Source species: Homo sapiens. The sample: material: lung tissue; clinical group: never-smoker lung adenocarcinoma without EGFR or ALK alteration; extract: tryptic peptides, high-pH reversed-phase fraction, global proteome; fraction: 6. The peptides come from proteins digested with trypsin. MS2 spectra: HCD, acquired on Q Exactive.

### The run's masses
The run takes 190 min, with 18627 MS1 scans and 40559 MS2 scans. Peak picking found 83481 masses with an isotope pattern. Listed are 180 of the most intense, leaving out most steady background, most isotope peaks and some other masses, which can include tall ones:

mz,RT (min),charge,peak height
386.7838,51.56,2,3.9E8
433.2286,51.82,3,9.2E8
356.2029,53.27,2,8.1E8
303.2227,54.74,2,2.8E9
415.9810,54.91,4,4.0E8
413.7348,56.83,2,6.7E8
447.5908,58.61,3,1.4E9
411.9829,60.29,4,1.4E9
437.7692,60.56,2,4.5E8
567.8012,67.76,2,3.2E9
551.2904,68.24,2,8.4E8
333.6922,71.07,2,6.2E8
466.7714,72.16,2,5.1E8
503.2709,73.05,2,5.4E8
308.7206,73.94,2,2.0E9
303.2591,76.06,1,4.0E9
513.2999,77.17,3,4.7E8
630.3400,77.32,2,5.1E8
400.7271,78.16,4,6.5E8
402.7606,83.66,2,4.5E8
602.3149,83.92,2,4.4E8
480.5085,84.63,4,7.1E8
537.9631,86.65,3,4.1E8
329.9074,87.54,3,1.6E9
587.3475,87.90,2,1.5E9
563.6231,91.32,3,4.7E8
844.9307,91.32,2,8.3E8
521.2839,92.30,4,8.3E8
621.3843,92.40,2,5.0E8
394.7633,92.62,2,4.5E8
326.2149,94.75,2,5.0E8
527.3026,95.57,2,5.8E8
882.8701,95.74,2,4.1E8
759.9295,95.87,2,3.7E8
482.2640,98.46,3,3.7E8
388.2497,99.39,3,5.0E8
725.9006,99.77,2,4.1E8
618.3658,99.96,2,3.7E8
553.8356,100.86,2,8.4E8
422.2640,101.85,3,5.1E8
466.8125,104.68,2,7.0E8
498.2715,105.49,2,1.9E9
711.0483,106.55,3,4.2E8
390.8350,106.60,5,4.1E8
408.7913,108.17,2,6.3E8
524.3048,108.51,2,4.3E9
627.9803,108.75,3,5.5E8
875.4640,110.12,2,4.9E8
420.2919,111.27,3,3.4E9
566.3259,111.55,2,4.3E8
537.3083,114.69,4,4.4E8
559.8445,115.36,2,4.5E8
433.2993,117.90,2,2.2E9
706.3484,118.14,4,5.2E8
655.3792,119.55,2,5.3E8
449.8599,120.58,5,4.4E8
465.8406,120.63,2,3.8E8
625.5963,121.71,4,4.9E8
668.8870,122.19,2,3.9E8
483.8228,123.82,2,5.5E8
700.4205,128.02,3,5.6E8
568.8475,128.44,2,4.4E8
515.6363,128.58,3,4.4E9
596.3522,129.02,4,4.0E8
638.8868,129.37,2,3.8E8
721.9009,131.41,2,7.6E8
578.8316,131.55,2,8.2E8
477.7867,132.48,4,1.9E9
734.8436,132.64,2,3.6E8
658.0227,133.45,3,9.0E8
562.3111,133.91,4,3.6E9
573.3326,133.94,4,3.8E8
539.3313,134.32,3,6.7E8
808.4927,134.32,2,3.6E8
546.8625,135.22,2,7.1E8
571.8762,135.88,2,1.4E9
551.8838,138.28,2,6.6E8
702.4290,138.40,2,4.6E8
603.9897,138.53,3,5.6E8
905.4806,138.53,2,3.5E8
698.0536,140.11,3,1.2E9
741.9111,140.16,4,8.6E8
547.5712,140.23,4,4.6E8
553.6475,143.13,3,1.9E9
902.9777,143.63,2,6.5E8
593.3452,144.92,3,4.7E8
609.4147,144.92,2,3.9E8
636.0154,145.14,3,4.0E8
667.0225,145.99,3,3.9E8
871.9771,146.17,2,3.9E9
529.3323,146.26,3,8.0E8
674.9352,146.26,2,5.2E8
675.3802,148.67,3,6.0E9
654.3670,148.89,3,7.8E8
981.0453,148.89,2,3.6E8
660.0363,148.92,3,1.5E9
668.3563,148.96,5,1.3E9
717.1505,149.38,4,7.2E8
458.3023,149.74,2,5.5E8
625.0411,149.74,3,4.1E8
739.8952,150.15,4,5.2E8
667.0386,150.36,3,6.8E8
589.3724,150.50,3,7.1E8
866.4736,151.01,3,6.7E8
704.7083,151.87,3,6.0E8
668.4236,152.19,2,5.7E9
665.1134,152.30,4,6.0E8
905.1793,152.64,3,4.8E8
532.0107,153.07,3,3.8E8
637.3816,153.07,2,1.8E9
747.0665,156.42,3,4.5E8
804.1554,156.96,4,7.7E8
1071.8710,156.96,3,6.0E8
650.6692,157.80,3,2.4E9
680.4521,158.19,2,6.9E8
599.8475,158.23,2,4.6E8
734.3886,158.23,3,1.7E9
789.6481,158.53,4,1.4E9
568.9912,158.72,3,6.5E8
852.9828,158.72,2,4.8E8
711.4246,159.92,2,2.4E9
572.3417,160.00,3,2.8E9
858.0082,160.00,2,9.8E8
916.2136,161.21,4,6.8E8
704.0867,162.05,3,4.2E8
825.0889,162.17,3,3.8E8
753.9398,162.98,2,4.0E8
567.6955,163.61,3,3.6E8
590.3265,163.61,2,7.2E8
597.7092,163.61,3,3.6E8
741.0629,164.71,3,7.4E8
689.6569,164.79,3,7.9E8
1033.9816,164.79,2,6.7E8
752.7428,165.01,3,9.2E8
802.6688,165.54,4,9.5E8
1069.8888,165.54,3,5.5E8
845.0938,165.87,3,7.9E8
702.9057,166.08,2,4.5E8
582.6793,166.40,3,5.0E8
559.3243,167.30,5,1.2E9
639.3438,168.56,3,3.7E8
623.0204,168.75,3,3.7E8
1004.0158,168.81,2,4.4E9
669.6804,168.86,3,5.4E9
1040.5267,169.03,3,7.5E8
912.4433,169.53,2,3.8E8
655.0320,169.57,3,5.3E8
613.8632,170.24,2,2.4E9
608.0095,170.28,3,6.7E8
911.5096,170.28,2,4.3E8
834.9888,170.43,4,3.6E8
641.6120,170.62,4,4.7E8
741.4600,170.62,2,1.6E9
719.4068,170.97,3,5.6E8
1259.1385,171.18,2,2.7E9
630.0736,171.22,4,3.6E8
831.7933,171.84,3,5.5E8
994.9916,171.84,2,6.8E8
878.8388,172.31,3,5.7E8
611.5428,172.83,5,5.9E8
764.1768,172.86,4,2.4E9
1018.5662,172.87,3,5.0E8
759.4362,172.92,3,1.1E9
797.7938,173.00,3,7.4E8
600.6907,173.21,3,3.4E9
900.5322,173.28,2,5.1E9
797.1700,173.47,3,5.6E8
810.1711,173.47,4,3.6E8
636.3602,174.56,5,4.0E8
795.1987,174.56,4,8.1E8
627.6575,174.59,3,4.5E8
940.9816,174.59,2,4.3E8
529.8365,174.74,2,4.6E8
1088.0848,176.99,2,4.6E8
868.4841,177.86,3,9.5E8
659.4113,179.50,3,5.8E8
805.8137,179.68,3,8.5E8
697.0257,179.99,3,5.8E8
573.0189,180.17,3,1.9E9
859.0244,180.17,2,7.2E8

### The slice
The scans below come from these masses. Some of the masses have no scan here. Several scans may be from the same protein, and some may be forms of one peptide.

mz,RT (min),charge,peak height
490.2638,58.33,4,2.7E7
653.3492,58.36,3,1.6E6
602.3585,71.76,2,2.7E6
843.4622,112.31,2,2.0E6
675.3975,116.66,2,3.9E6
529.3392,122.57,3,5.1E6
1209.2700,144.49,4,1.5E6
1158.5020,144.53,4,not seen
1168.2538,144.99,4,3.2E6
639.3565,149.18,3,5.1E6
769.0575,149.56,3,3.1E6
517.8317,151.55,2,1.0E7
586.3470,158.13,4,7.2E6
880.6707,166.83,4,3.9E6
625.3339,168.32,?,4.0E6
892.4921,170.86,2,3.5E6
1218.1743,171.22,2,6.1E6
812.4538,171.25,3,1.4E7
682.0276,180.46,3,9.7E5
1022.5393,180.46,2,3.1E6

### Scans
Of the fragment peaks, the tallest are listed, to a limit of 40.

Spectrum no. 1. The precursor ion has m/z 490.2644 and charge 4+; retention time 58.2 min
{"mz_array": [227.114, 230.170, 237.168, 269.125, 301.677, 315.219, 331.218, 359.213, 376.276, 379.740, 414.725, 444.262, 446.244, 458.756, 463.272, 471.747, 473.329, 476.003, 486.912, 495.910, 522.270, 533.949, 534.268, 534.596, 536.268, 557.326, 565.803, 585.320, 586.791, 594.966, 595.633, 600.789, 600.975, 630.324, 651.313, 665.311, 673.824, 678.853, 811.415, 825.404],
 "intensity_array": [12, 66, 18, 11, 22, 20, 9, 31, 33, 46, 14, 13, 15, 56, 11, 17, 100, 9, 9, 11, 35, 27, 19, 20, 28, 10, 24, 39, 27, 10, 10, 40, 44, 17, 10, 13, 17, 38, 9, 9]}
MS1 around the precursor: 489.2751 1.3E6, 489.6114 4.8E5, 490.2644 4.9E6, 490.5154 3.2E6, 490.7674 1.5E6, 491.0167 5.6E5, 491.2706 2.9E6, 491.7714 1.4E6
ID: (tmt)-ESRPENEEERPK(tmt) 99%
From: Protein XRP2 (RP2, O75695)
Annotated peaks: y2 at 473.329; tag ion at 230.170; y4(2+) at 379.740; b8(2+) at 600.789; b3-NH3 at 585.320; y9(2+) at 678.853; y1 at 376.276; b1 at 359.213; b7(2+) at 536.268; y11(3+) at 533.949; y7(2+) at 565.803; b3(2+) at 301.677; y3(2+) at 315.219; y2(2+) at 237.168; y8(2+) at 630.324; b6(2+) at 471.747; b2 at 446.244; b5(2+) at 414.725; y5(2+) at 444.262; b9(2+) at 665.311; b10(3+) at 495.910; a1 at 331.218; b5-NH3 at 811.415

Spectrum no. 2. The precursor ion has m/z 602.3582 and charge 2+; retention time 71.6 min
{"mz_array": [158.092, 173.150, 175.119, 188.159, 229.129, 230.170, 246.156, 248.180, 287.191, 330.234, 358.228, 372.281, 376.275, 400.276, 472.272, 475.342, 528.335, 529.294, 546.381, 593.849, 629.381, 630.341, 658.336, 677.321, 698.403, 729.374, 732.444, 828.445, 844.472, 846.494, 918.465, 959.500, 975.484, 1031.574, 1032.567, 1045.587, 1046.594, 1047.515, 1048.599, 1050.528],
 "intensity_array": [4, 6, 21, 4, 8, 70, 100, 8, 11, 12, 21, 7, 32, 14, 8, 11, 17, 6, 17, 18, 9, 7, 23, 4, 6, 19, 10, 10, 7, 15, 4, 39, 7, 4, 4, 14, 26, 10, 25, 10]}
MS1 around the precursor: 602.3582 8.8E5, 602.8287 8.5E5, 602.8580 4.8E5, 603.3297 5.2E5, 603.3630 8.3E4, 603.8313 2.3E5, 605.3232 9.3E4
ID: (tmt)-QNGEAVK(tmt) 99%
From: Immunoglobulin heavy constant mu (IGHM, P01871)
Annotated peaks: tag ion at 230.170; y1 at 376.275; b4 at 658.336; b1 at 358.228; b5 at 729.374; prec-NH3(2+) at 593.849; y3 at 546.381; y6 at 846.494; a1 at 330.234; y2 at 475.342; b6 at 828.445; y5 at 732.444; b2 at 472.272; a4 at 630.341; b3 at 529.294

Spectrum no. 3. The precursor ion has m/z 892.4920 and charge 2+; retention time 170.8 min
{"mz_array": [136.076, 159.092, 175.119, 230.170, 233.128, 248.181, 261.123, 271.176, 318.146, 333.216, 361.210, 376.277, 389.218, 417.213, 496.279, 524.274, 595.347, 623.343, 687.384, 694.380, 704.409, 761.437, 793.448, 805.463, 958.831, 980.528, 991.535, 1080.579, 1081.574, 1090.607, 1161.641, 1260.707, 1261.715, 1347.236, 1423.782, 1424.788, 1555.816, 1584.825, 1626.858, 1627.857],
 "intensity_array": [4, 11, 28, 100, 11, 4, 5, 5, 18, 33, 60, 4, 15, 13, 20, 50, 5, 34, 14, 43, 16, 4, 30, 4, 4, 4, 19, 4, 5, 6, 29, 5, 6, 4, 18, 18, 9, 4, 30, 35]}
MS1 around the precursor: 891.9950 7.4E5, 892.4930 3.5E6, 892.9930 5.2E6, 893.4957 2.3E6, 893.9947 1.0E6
ID: (tmt)-MYVAVWTPYGVLR 99%
From: Coagulation factor XIII A chain (F13A1, P00488)
Annotated peaks: tag ion at 230.170; b1 at 361.210; b2 at 524.274; b4 at 694.380; b3 at 623.343; a1 at 333.216; b5 at 793.448; y10 at 1161.641; y1 at 175.119; y8 at 991.535; PYG internal at 318.146; y12 at 1423.782; y12 M+1 at 1424.788; y6 at 704.409; y6-NH3 at 687.384; PYGV internal at 417.213; W immonium at 159.092; PY-CO internal at 233.128; y11 M+1 at 1261.715; y9 at 1090.607; y11 at 1260.707; b7 M+1 at 1081.574; y2-NH3 at 271.176; a3 at 595.347; PY internal at 261.123; y7 at 805.463; Y immonium at 136.076; b7 at 1080.579

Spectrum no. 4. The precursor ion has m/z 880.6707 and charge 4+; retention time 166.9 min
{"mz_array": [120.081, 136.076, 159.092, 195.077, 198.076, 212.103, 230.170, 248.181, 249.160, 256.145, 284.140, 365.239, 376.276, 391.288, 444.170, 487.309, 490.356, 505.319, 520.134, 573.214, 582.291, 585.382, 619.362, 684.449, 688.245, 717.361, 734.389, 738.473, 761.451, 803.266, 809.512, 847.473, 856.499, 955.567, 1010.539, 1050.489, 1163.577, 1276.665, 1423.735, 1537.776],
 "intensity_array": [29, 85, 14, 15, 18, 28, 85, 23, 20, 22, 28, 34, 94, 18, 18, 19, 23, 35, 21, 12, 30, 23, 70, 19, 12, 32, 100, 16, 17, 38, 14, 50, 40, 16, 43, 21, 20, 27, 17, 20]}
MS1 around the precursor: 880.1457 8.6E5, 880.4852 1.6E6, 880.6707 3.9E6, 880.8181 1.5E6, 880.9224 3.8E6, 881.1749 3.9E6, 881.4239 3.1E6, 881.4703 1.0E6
ID: (tmt)-NPETDTYILFNPWC(cam)EDDAVYLDNEK(tmt) 90%
From: Coagulation factor XIII A chain (F13A1, P00488)
Annotated peaks: y4 at 734.389; y1 at 376.276; Y immonium at 136.076; tag ion at 230.170; y3 at 619.362; y5 at 847.473; y6 at 1010.539; PWC(cam)EDD internal at 803.266; y2 at 505.319; y4-NH3 at 717.361; F immonium at 120.081; NP internal at 212.103; PW internal at 284.140; b9 at 1276.665; PW-CO internal at 256.145; C(cam)EDD internal at 520.134; b7 at 1050.489; b8 at 1163.577; b11 at 1537.776; y2-H2O at 487.309; PWC(cam) internal at 444.170; b10 at 1423.735; W immonium at 159.092; PWC(cam)ED internal at 688.245; PWC(cam)E internal at 573.214

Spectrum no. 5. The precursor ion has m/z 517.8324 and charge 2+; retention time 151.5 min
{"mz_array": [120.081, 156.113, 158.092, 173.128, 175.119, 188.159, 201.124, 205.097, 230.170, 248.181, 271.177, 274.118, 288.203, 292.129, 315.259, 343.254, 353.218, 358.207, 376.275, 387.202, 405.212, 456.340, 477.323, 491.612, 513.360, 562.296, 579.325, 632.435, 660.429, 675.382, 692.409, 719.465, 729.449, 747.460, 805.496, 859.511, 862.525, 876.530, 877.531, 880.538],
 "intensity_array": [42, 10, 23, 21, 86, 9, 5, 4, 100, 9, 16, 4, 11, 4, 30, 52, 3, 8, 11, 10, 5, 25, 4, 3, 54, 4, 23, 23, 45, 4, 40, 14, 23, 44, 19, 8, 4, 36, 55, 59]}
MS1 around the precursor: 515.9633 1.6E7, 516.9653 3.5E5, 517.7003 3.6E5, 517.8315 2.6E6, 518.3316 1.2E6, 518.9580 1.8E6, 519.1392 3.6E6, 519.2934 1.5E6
ID: (tmt)-LIGFSIR 99%
From: Dedicator of cytokinesis protein 2 (DOCK2, Q92608)
Annotated peaks: tag ion at 230.170; y1 at 175.119; b3 at 513.360; b1 at 343.254; b4 at 660.429; b5 at 747.460; F immonium at 120.081; y6 at 692.409; a1 at 315.259; b2 at 456.340; y1-NH3 at 158.092; a4 at 632.435; y5 at 579.325; b5-H2O at 729.449; SI-CO internal at 173.128; y2-NH3 at 271.177; a5 at 719.465; y2 at 288.203; y3-NH3 at 358.207; SI internal at 201.124; IGFS internal at 405.212; y5-NH3 at 562.296; y6-NH3 at 675.382; GFS-H2O internal at 274.118; GF internal at 205.097; GFS internal at 292.129

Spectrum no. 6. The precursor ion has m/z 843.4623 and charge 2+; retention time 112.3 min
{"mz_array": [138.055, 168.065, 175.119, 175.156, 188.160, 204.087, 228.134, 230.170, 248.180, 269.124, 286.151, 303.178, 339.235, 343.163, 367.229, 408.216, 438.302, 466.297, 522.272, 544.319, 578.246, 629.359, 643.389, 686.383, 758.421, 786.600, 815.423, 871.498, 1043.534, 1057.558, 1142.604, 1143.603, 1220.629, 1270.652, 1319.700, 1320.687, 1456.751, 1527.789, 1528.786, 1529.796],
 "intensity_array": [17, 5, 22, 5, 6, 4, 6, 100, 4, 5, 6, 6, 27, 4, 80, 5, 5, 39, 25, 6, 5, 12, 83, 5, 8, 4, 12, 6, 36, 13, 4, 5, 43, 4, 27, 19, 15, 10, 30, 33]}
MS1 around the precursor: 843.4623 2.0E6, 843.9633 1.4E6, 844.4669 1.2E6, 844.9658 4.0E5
ID: (tmt)-HVYGELDVQIQR 99%
From: Coagulation factor XIII A chain (F13A1, P00488)
Annotated peaks: tag ion at 230.170; y5 at 643.389; b1 at 367.229; y10 at 1220.629; b2 at 466.297; b7 at 1043.534; a1 at 339.235; y11 at 1319.700; b7(2+) at 522.272; y1 at 175.119; y9 at 1057.558; b3 at 629.359; b5 at 815.423; y6 at 758.421; y7 at 871.498; y2 at 303.178; y2-NH3 at 286.151; y4 at 544.319; VQ internal at 228.134; b8 M+1 at 1143.603; a2 at 438.302; b4 at 686.383; b9 at 1270.652; b8 at 1142.604; DVQ internal at 343.163

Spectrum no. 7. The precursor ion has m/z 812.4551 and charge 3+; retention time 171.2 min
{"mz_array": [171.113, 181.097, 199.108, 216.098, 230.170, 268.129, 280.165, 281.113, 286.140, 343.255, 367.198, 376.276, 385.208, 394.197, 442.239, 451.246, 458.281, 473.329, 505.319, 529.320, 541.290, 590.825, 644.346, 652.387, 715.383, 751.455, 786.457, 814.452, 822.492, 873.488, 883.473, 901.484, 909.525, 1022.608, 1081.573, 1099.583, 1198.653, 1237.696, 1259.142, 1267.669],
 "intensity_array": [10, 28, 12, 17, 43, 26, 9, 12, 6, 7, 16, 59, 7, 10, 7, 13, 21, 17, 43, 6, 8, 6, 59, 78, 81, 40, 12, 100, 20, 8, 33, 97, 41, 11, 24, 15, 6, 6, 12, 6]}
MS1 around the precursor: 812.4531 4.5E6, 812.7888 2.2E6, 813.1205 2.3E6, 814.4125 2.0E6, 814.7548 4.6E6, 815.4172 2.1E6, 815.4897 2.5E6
ID: (tmt)-LDADAVSPTVSQLSAVFEK(tmt) 99%
From: Neurabin-2 (PPP1R9B, Q96SB3)
Annotated peaks: b6 at 814.452; b7 at 901.484; b5 at 715.383; y3 at 652.387; y1 at 376.276; b4 at 644.346; tag ion at 230.170; y2 at 505.319; y6 at 909.525; y4 at 751.455; b7-H2O at 883.473; PT-H2O internal at 181.097; b9-H2O at 1081.573; b2 at 458.281; y5 at 822.492; SQ internal at 216.098; b9 at 1099.583; PT internal at 199.108; a6 at 786.457; y7 at 1022.608; AV internal at 171.113; a7 at 873.488; VSPT internal at 385.208; b1 at 343.255; b10 at 1198.653; b11-H2O at 1267.669; DAV internal at 286.140; y9 at 1237.696; b3 at 529.320

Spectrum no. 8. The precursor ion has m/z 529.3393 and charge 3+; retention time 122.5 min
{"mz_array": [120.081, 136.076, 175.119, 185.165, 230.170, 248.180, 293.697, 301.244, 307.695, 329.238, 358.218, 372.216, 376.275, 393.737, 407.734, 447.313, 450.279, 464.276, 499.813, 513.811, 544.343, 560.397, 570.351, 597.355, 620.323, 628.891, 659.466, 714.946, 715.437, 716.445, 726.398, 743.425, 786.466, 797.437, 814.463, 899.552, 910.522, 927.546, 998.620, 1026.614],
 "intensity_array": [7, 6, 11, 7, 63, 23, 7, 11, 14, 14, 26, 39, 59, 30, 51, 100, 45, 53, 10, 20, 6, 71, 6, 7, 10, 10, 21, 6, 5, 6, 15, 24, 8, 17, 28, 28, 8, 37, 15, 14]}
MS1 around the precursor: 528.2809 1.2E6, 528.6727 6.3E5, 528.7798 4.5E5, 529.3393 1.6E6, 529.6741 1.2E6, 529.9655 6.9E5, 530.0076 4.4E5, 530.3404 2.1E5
ID: (tmt)-RVEEALVLAK(tmt) 99%
From: Transforming growth factor-beta receptor-associated protein 1 (TGFBRAP1, Q8WUH2)
Annotated peaks: y2 at 447.313; y3 at 560.397; tag ion at 230.170; y1 at 376.275; b6(2+) at 464.276; b5(2+) at 407.734; b4(2+) at 372.216; b6 at 927.546; b5 at 814.463; a6 at 899.552; b4 at 743.425; y4 at 659.466; b7(2+) at 513.811; b5-NH3 at 797.437; a7 at 998.620; b4-NH3 at 726.398; b7 at 1026.614; b3(2+) at 307.695; b6-NH3 at 910.522; a5 at 786.466; b3-NH3 at 597.355; b8(2+) at 570.351

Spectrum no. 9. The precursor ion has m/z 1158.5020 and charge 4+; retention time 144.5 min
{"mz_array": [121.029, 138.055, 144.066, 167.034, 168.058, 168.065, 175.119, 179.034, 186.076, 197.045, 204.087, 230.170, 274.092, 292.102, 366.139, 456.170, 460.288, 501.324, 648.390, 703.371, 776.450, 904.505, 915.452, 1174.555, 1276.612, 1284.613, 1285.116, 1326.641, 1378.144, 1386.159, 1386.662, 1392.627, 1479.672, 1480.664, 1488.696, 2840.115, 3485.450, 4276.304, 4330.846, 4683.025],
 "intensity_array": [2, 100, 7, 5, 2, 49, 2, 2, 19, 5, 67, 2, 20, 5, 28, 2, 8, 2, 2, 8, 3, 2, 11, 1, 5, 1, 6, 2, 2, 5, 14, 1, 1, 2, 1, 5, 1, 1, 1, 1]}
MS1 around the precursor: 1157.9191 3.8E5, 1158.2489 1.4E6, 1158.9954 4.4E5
ID: (tmt)-GLTFQQNASSMC(cam)VPDQDTAIR carrying about 2061 Da of N-glycan of unsettled composition, taking the precursor as the M+2 isotope peak 90%
From: Immunoglobulin heavy constant mu (IGHM, P01871) (or a close relative)
Annotated peaks: HexNAc fragment at 138.055; HexNAc at 204.087; HexNAc-2H2O at 168.065; HexHexNAc at 366.139; HexNAc-H2O at 186.076; Y1(2+) M+1 at 1386.662; y8 at 915.452; y6 at 703.371; y4 at 460.288; HexNAc fragment at 144.066; Y1(2+) at 1386.159; b5 at 776.450; tag ion at 230.170; y1 at 175.119; b6 at 904.505; y13 M+1 at 1480.664; PDQD internal at 456.170; b3 at 501.324; b4 at 648.390; Y0(2+) at 1284.613; y12 at 1392.627; y10 at 1174.555; y13 at 1479.672

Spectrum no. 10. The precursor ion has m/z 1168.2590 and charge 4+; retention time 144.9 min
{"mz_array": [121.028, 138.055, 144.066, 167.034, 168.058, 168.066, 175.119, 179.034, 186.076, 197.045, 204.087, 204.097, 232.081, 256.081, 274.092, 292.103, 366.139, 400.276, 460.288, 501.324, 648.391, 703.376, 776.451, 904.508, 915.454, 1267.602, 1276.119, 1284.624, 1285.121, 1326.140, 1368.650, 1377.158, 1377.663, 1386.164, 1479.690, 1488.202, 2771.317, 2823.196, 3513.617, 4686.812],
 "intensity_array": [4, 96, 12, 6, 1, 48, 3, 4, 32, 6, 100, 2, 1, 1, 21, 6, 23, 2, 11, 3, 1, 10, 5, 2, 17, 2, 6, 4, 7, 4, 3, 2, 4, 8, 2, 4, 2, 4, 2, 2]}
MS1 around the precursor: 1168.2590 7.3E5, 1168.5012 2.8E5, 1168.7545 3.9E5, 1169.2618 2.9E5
ID: (tmt)-GLTFQQNASSMC(cam)VPDQDTAIR carrying about 2102 Da of N-glycan of unsettled composition 90%
From: Immunoglobulin heavy constant mu (IGHM, P01871) (or a close relative)
Annotated peaks: HexNAc at 204.087; HexNAc fragment at 138.055; HexNAc-2H2O at 168.066; HexNAc-H2O at 186.076; HexHexNAc at 366.139; y8 at 915.454; HexNAc fragment at 144.066; y4 at 460.288; y6 at 703.376; Y1(2+) at 1386.164; Y0(2+) M+1 at 1285.121; b5 at 776.451; Y0(2+) at 1284.624; b11-NH3 at 1377.663; y1 at 175.119; b3 at 501.324; b6 at 904.508; Y1 at 2771.317; b2 at 400.276; b4 at 648.391

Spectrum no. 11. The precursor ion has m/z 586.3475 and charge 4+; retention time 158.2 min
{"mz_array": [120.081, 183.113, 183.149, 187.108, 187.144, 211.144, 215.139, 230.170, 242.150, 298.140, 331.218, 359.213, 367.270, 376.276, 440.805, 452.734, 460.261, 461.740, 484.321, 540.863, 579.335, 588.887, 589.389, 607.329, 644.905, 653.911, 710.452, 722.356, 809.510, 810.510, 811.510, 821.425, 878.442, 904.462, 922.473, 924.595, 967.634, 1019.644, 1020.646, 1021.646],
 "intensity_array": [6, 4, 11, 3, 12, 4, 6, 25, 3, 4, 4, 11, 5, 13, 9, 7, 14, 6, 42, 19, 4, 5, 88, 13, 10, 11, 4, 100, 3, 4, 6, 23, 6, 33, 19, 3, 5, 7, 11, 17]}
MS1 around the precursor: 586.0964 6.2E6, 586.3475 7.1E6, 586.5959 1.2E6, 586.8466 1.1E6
ID: (tmt)-ETFDVTLEPLSFK(tmt)K(tmt) via the M+1 peak 99%
From: Coagulation factor XIII A chain (F13A1, P00488)
Annotated peaks: b4 at 722.356; y6(2+) at 589.389; y4(2+) at 484.321; b6-H2O at 904.462; tag ion at 230.170; b5 at 821.425; b6 at 922.473; y5(2+) at 540.863; b2 at 460.261; b3 at 607.329; y1 at 376.276; TL-CO internal at 187.144; PL-CO internal at 183.149; y7(2+) at 653.911; b1 at 359.213; y7-H2O(2+) at 644.905; y3(2+) at 440.805; TL internal at 215.139; F immonium at 120.081; y2(2+) at 367.270; y4 at 967.634; a1 at 331.218; y8(2+) at 710.452; PL internal at 211.144; y10(2+) at 810.510; a3 at 579.335

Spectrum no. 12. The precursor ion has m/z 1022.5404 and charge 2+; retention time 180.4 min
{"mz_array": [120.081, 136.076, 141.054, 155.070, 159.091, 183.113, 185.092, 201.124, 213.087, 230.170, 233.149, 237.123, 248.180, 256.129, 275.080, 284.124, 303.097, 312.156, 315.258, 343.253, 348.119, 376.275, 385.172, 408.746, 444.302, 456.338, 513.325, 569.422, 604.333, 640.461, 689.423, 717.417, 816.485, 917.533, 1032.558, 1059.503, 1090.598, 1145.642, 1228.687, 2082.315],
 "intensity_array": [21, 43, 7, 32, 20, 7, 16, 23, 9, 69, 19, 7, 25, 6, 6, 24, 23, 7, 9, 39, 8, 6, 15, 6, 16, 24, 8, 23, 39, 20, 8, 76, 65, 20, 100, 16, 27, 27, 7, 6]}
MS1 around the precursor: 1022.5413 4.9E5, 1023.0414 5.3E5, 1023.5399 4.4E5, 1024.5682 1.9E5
ID: (tmt)-LTC(cam)LVTDLTTYDSVTI 99%
From: Immunoglobulin heavy constant mu (IGHM, P01871) (or a close relative)
Annotated peaks: b7 at 1032.558; b4 at 717.417; tag ion at 230.170; b5 at 816.485; Y immonium at 136.076; b3 at 604.333; b1 at 343.253; b8 at 1145.642; VT internal at 201.124; b6 at 917.533; y2 at 233.149; b2 at 444.302; a1 at 315.258; a4 at 689.423; VT-H2O internal at 183.113; b9-H2O at 1228.687

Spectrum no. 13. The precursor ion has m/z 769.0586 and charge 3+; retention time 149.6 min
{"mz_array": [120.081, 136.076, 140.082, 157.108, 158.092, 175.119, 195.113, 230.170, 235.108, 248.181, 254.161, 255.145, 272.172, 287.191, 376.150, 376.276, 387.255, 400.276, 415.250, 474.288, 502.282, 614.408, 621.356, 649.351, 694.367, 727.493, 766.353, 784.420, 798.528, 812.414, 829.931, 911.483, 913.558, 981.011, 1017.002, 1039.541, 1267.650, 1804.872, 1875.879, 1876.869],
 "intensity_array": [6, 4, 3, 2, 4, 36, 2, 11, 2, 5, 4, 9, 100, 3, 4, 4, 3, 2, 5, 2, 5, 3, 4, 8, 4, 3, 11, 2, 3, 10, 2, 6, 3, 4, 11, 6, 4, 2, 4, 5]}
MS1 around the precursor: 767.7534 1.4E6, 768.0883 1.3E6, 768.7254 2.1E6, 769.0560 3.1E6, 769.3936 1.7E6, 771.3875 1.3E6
ID: (tmt)-GQSFYVQIDFSRPYDPR via the M+1 peak 99%
From: Coagulation factor XIII A chain (F13A1, P00488)
Annotated peaks: y2 at 272.172; y1 at 175.119; tag ion at 230.170; b15(2+) at 1017.002; b5 at 812.414; y2-NH3 at 255.145; b4 at 649.351; b7 at 1039.541; b6 at 911.483; F immonium at 120.081; b2 at 415.250; b3 at 502.282; y1-NH3 at 158.092; b9 at 1267.650; PYD internal at 376.150; y2-H2O at 254.161; Y immonium at 136.076; a4 at 621.356; b1 at 287.191; a2 at 387.255; a5 at 784.420; y1-H2O at 157.108; a3 at 474.288; SF internal at 235.108

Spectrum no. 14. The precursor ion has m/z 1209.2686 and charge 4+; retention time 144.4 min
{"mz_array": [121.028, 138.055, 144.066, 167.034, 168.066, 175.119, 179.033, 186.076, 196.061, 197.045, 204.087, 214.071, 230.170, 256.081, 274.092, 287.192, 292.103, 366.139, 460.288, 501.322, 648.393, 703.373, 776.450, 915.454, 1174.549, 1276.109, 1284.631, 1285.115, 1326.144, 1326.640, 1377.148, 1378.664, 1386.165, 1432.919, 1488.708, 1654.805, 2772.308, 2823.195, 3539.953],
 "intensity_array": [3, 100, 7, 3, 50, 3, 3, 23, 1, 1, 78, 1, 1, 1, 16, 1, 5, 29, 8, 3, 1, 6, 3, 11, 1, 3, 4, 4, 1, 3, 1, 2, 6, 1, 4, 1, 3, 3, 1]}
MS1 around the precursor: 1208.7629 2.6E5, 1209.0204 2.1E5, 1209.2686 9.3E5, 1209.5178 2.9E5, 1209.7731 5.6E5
ID: (tmt)-GLTFQQNASSMC(cam)VPDQDTAIR with an N-glycan of about 2264 Da, composition not settled, taking the precursor as the M+2 isotope peak 90%
From: Immunoglobulin heavy constant mu (IGHM, P01871) (or a close relative)
Annotated peaks: HexNAc fragment at 138.055; HexNAc at 204.087; HexNAc-2H2O at 168.066; HexHexNAc at 366.139; HexNAc-H2O at 186.076; y8 at 915.454; y4 at 460.288; HexNAc fragment at 144.066; Y1(2+) at 1386.165; y6 at 703.373; Y0(2+) at 1284.631; b3 at 501.322; b5 at 776.450; y1 at 175.119; b4 at 648.393; tag ion at 230.170; y10 at 1174.549; b1 at 287.192

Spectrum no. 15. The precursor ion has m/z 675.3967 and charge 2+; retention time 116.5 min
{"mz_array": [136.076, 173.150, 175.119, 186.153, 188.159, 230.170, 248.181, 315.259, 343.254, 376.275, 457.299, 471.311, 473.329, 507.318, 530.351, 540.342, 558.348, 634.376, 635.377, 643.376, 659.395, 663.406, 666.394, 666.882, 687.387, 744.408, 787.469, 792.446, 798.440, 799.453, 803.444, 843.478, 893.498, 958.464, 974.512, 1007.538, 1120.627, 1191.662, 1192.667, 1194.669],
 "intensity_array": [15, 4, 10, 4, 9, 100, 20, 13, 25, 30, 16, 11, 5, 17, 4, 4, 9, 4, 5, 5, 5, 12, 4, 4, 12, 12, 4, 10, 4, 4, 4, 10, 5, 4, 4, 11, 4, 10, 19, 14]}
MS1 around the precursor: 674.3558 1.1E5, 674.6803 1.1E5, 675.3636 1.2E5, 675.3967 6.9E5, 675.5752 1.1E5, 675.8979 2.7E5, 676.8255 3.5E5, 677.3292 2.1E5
ID: (tmt)-LNTEGVMK(tmt) 99%
From: Coagulation factor XIII A chain (F13A1, P00488)
Annotated peaks: tag ion at 230.170; y1 at 376.275; b1 at 343.254; y2 at 507.318; b2 at 457.299; a1 at 315.259; y4 at 663.406; b4 at 687.387; b5 at 744.408; y7 at 1007.538; y5 at 792.446; b6 at 843.478; b3 at 558.348; a4 at 659.395; y6 at 893.498; a3 at 530.351; b7 at 974.512; prec-NH3(2+) at 666.882; prec-H2O(2+) at 666.394

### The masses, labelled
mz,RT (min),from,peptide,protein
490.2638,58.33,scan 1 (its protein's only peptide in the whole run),(tmt)-ESRPENEEERPK(tmt),RP2 (rests on one peptide)
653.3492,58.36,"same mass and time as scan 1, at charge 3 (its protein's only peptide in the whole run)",(tmt)-ESRPENEEERPK(tmt),RP2 (rests on one peptide)
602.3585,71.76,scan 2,(tmt)-QNGEAVK(tmt),IGHM
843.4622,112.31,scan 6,(tmt)-HVYGELDVQIQR,F13A1
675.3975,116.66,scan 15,(tmt)-LNTEGVMK(tmt),F13A1
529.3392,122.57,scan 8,(tmt)-RVEEALVLAK(tmt),TGFBRAP1
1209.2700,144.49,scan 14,"(tmt)-GLTFQQNASSMC(cam)VPDQDTAIR with an N-glycan of about 2264 Da, composition not settled, taking the precursor as the M+2 isotope peak",IGHM (or a close relative)
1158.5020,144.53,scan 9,"(tmt)-GLTFQQNASSMC(cam)VPDQDTAIR with an N-glycan of about 2061 Da, composition not settled, taking the precursor as the M+2 isotope peak",IGHM (or a close relative)
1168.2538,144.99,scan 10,"(tmt)-GLTFQQNASSMC(cam)VPDQDTAIR, glycosylated (about 2102 Da of glycan, composition uncertain)",IGHM (or a close relative)
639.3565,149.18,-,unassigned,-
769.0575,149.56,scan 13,(tmt)-GQSFYVQIDFSRPYDPR via the M+1 peak,F13A1
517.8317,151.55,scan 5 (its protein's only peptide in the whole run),(tmt)-LIGFSIR,DOCK2 (rests on one peptide)
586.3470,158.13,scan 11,(tmt)-ETFDVTLEPLSFK(tmt)K(tmt) via the M+1 peak,F13A1
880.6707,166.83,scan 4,(tmt)-NPETDTYILFNPWC(cam)EDDAVYLDNEK(tmt),F13A1
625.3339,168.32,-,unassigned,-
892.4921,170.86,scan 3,(tmt)-MYVAVWTPYGVLR,F13A1
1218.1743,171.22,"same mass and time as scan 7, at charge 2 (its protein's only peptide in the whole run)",(tmt)-LDADAVSPTVSQLSAVFEK(tmt),PPP1R9B (rests on one peptide)
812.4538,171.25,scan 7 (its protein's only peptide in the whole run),(tmt)-LDADAVSPTVSQLSAVFEK(tmt),PPP1R9B (rests on one peptide)
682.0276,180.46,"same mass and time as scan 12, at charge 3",(tmt)-LTC(cam)LVTDLTTYDSVTI,IGHM (or a close relative)
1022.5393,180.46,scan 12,(tmt)-LTC(cam)LVTDLTTYDSVTI,IGHM (or a close relative)

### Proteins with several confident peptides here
- Scans 2, 9, 10, 12 and 14: 3 peptides of Immunoglobulin heavy constant mu (IGHM, P01871). These scans cover residues 203-223, 242-257 and 262-268 of its 474 residues. 2 of the peptides could also come from a close relative.
- Scans 3, 4, 6, 11, 13 and 15: 6 peptides of Coagulation factor XIII A chain (F13A1, P00488). These scans cover residues 80-96, 160-172, 176-200, 507-514, 572-585 and 717-728 of its 732 residues.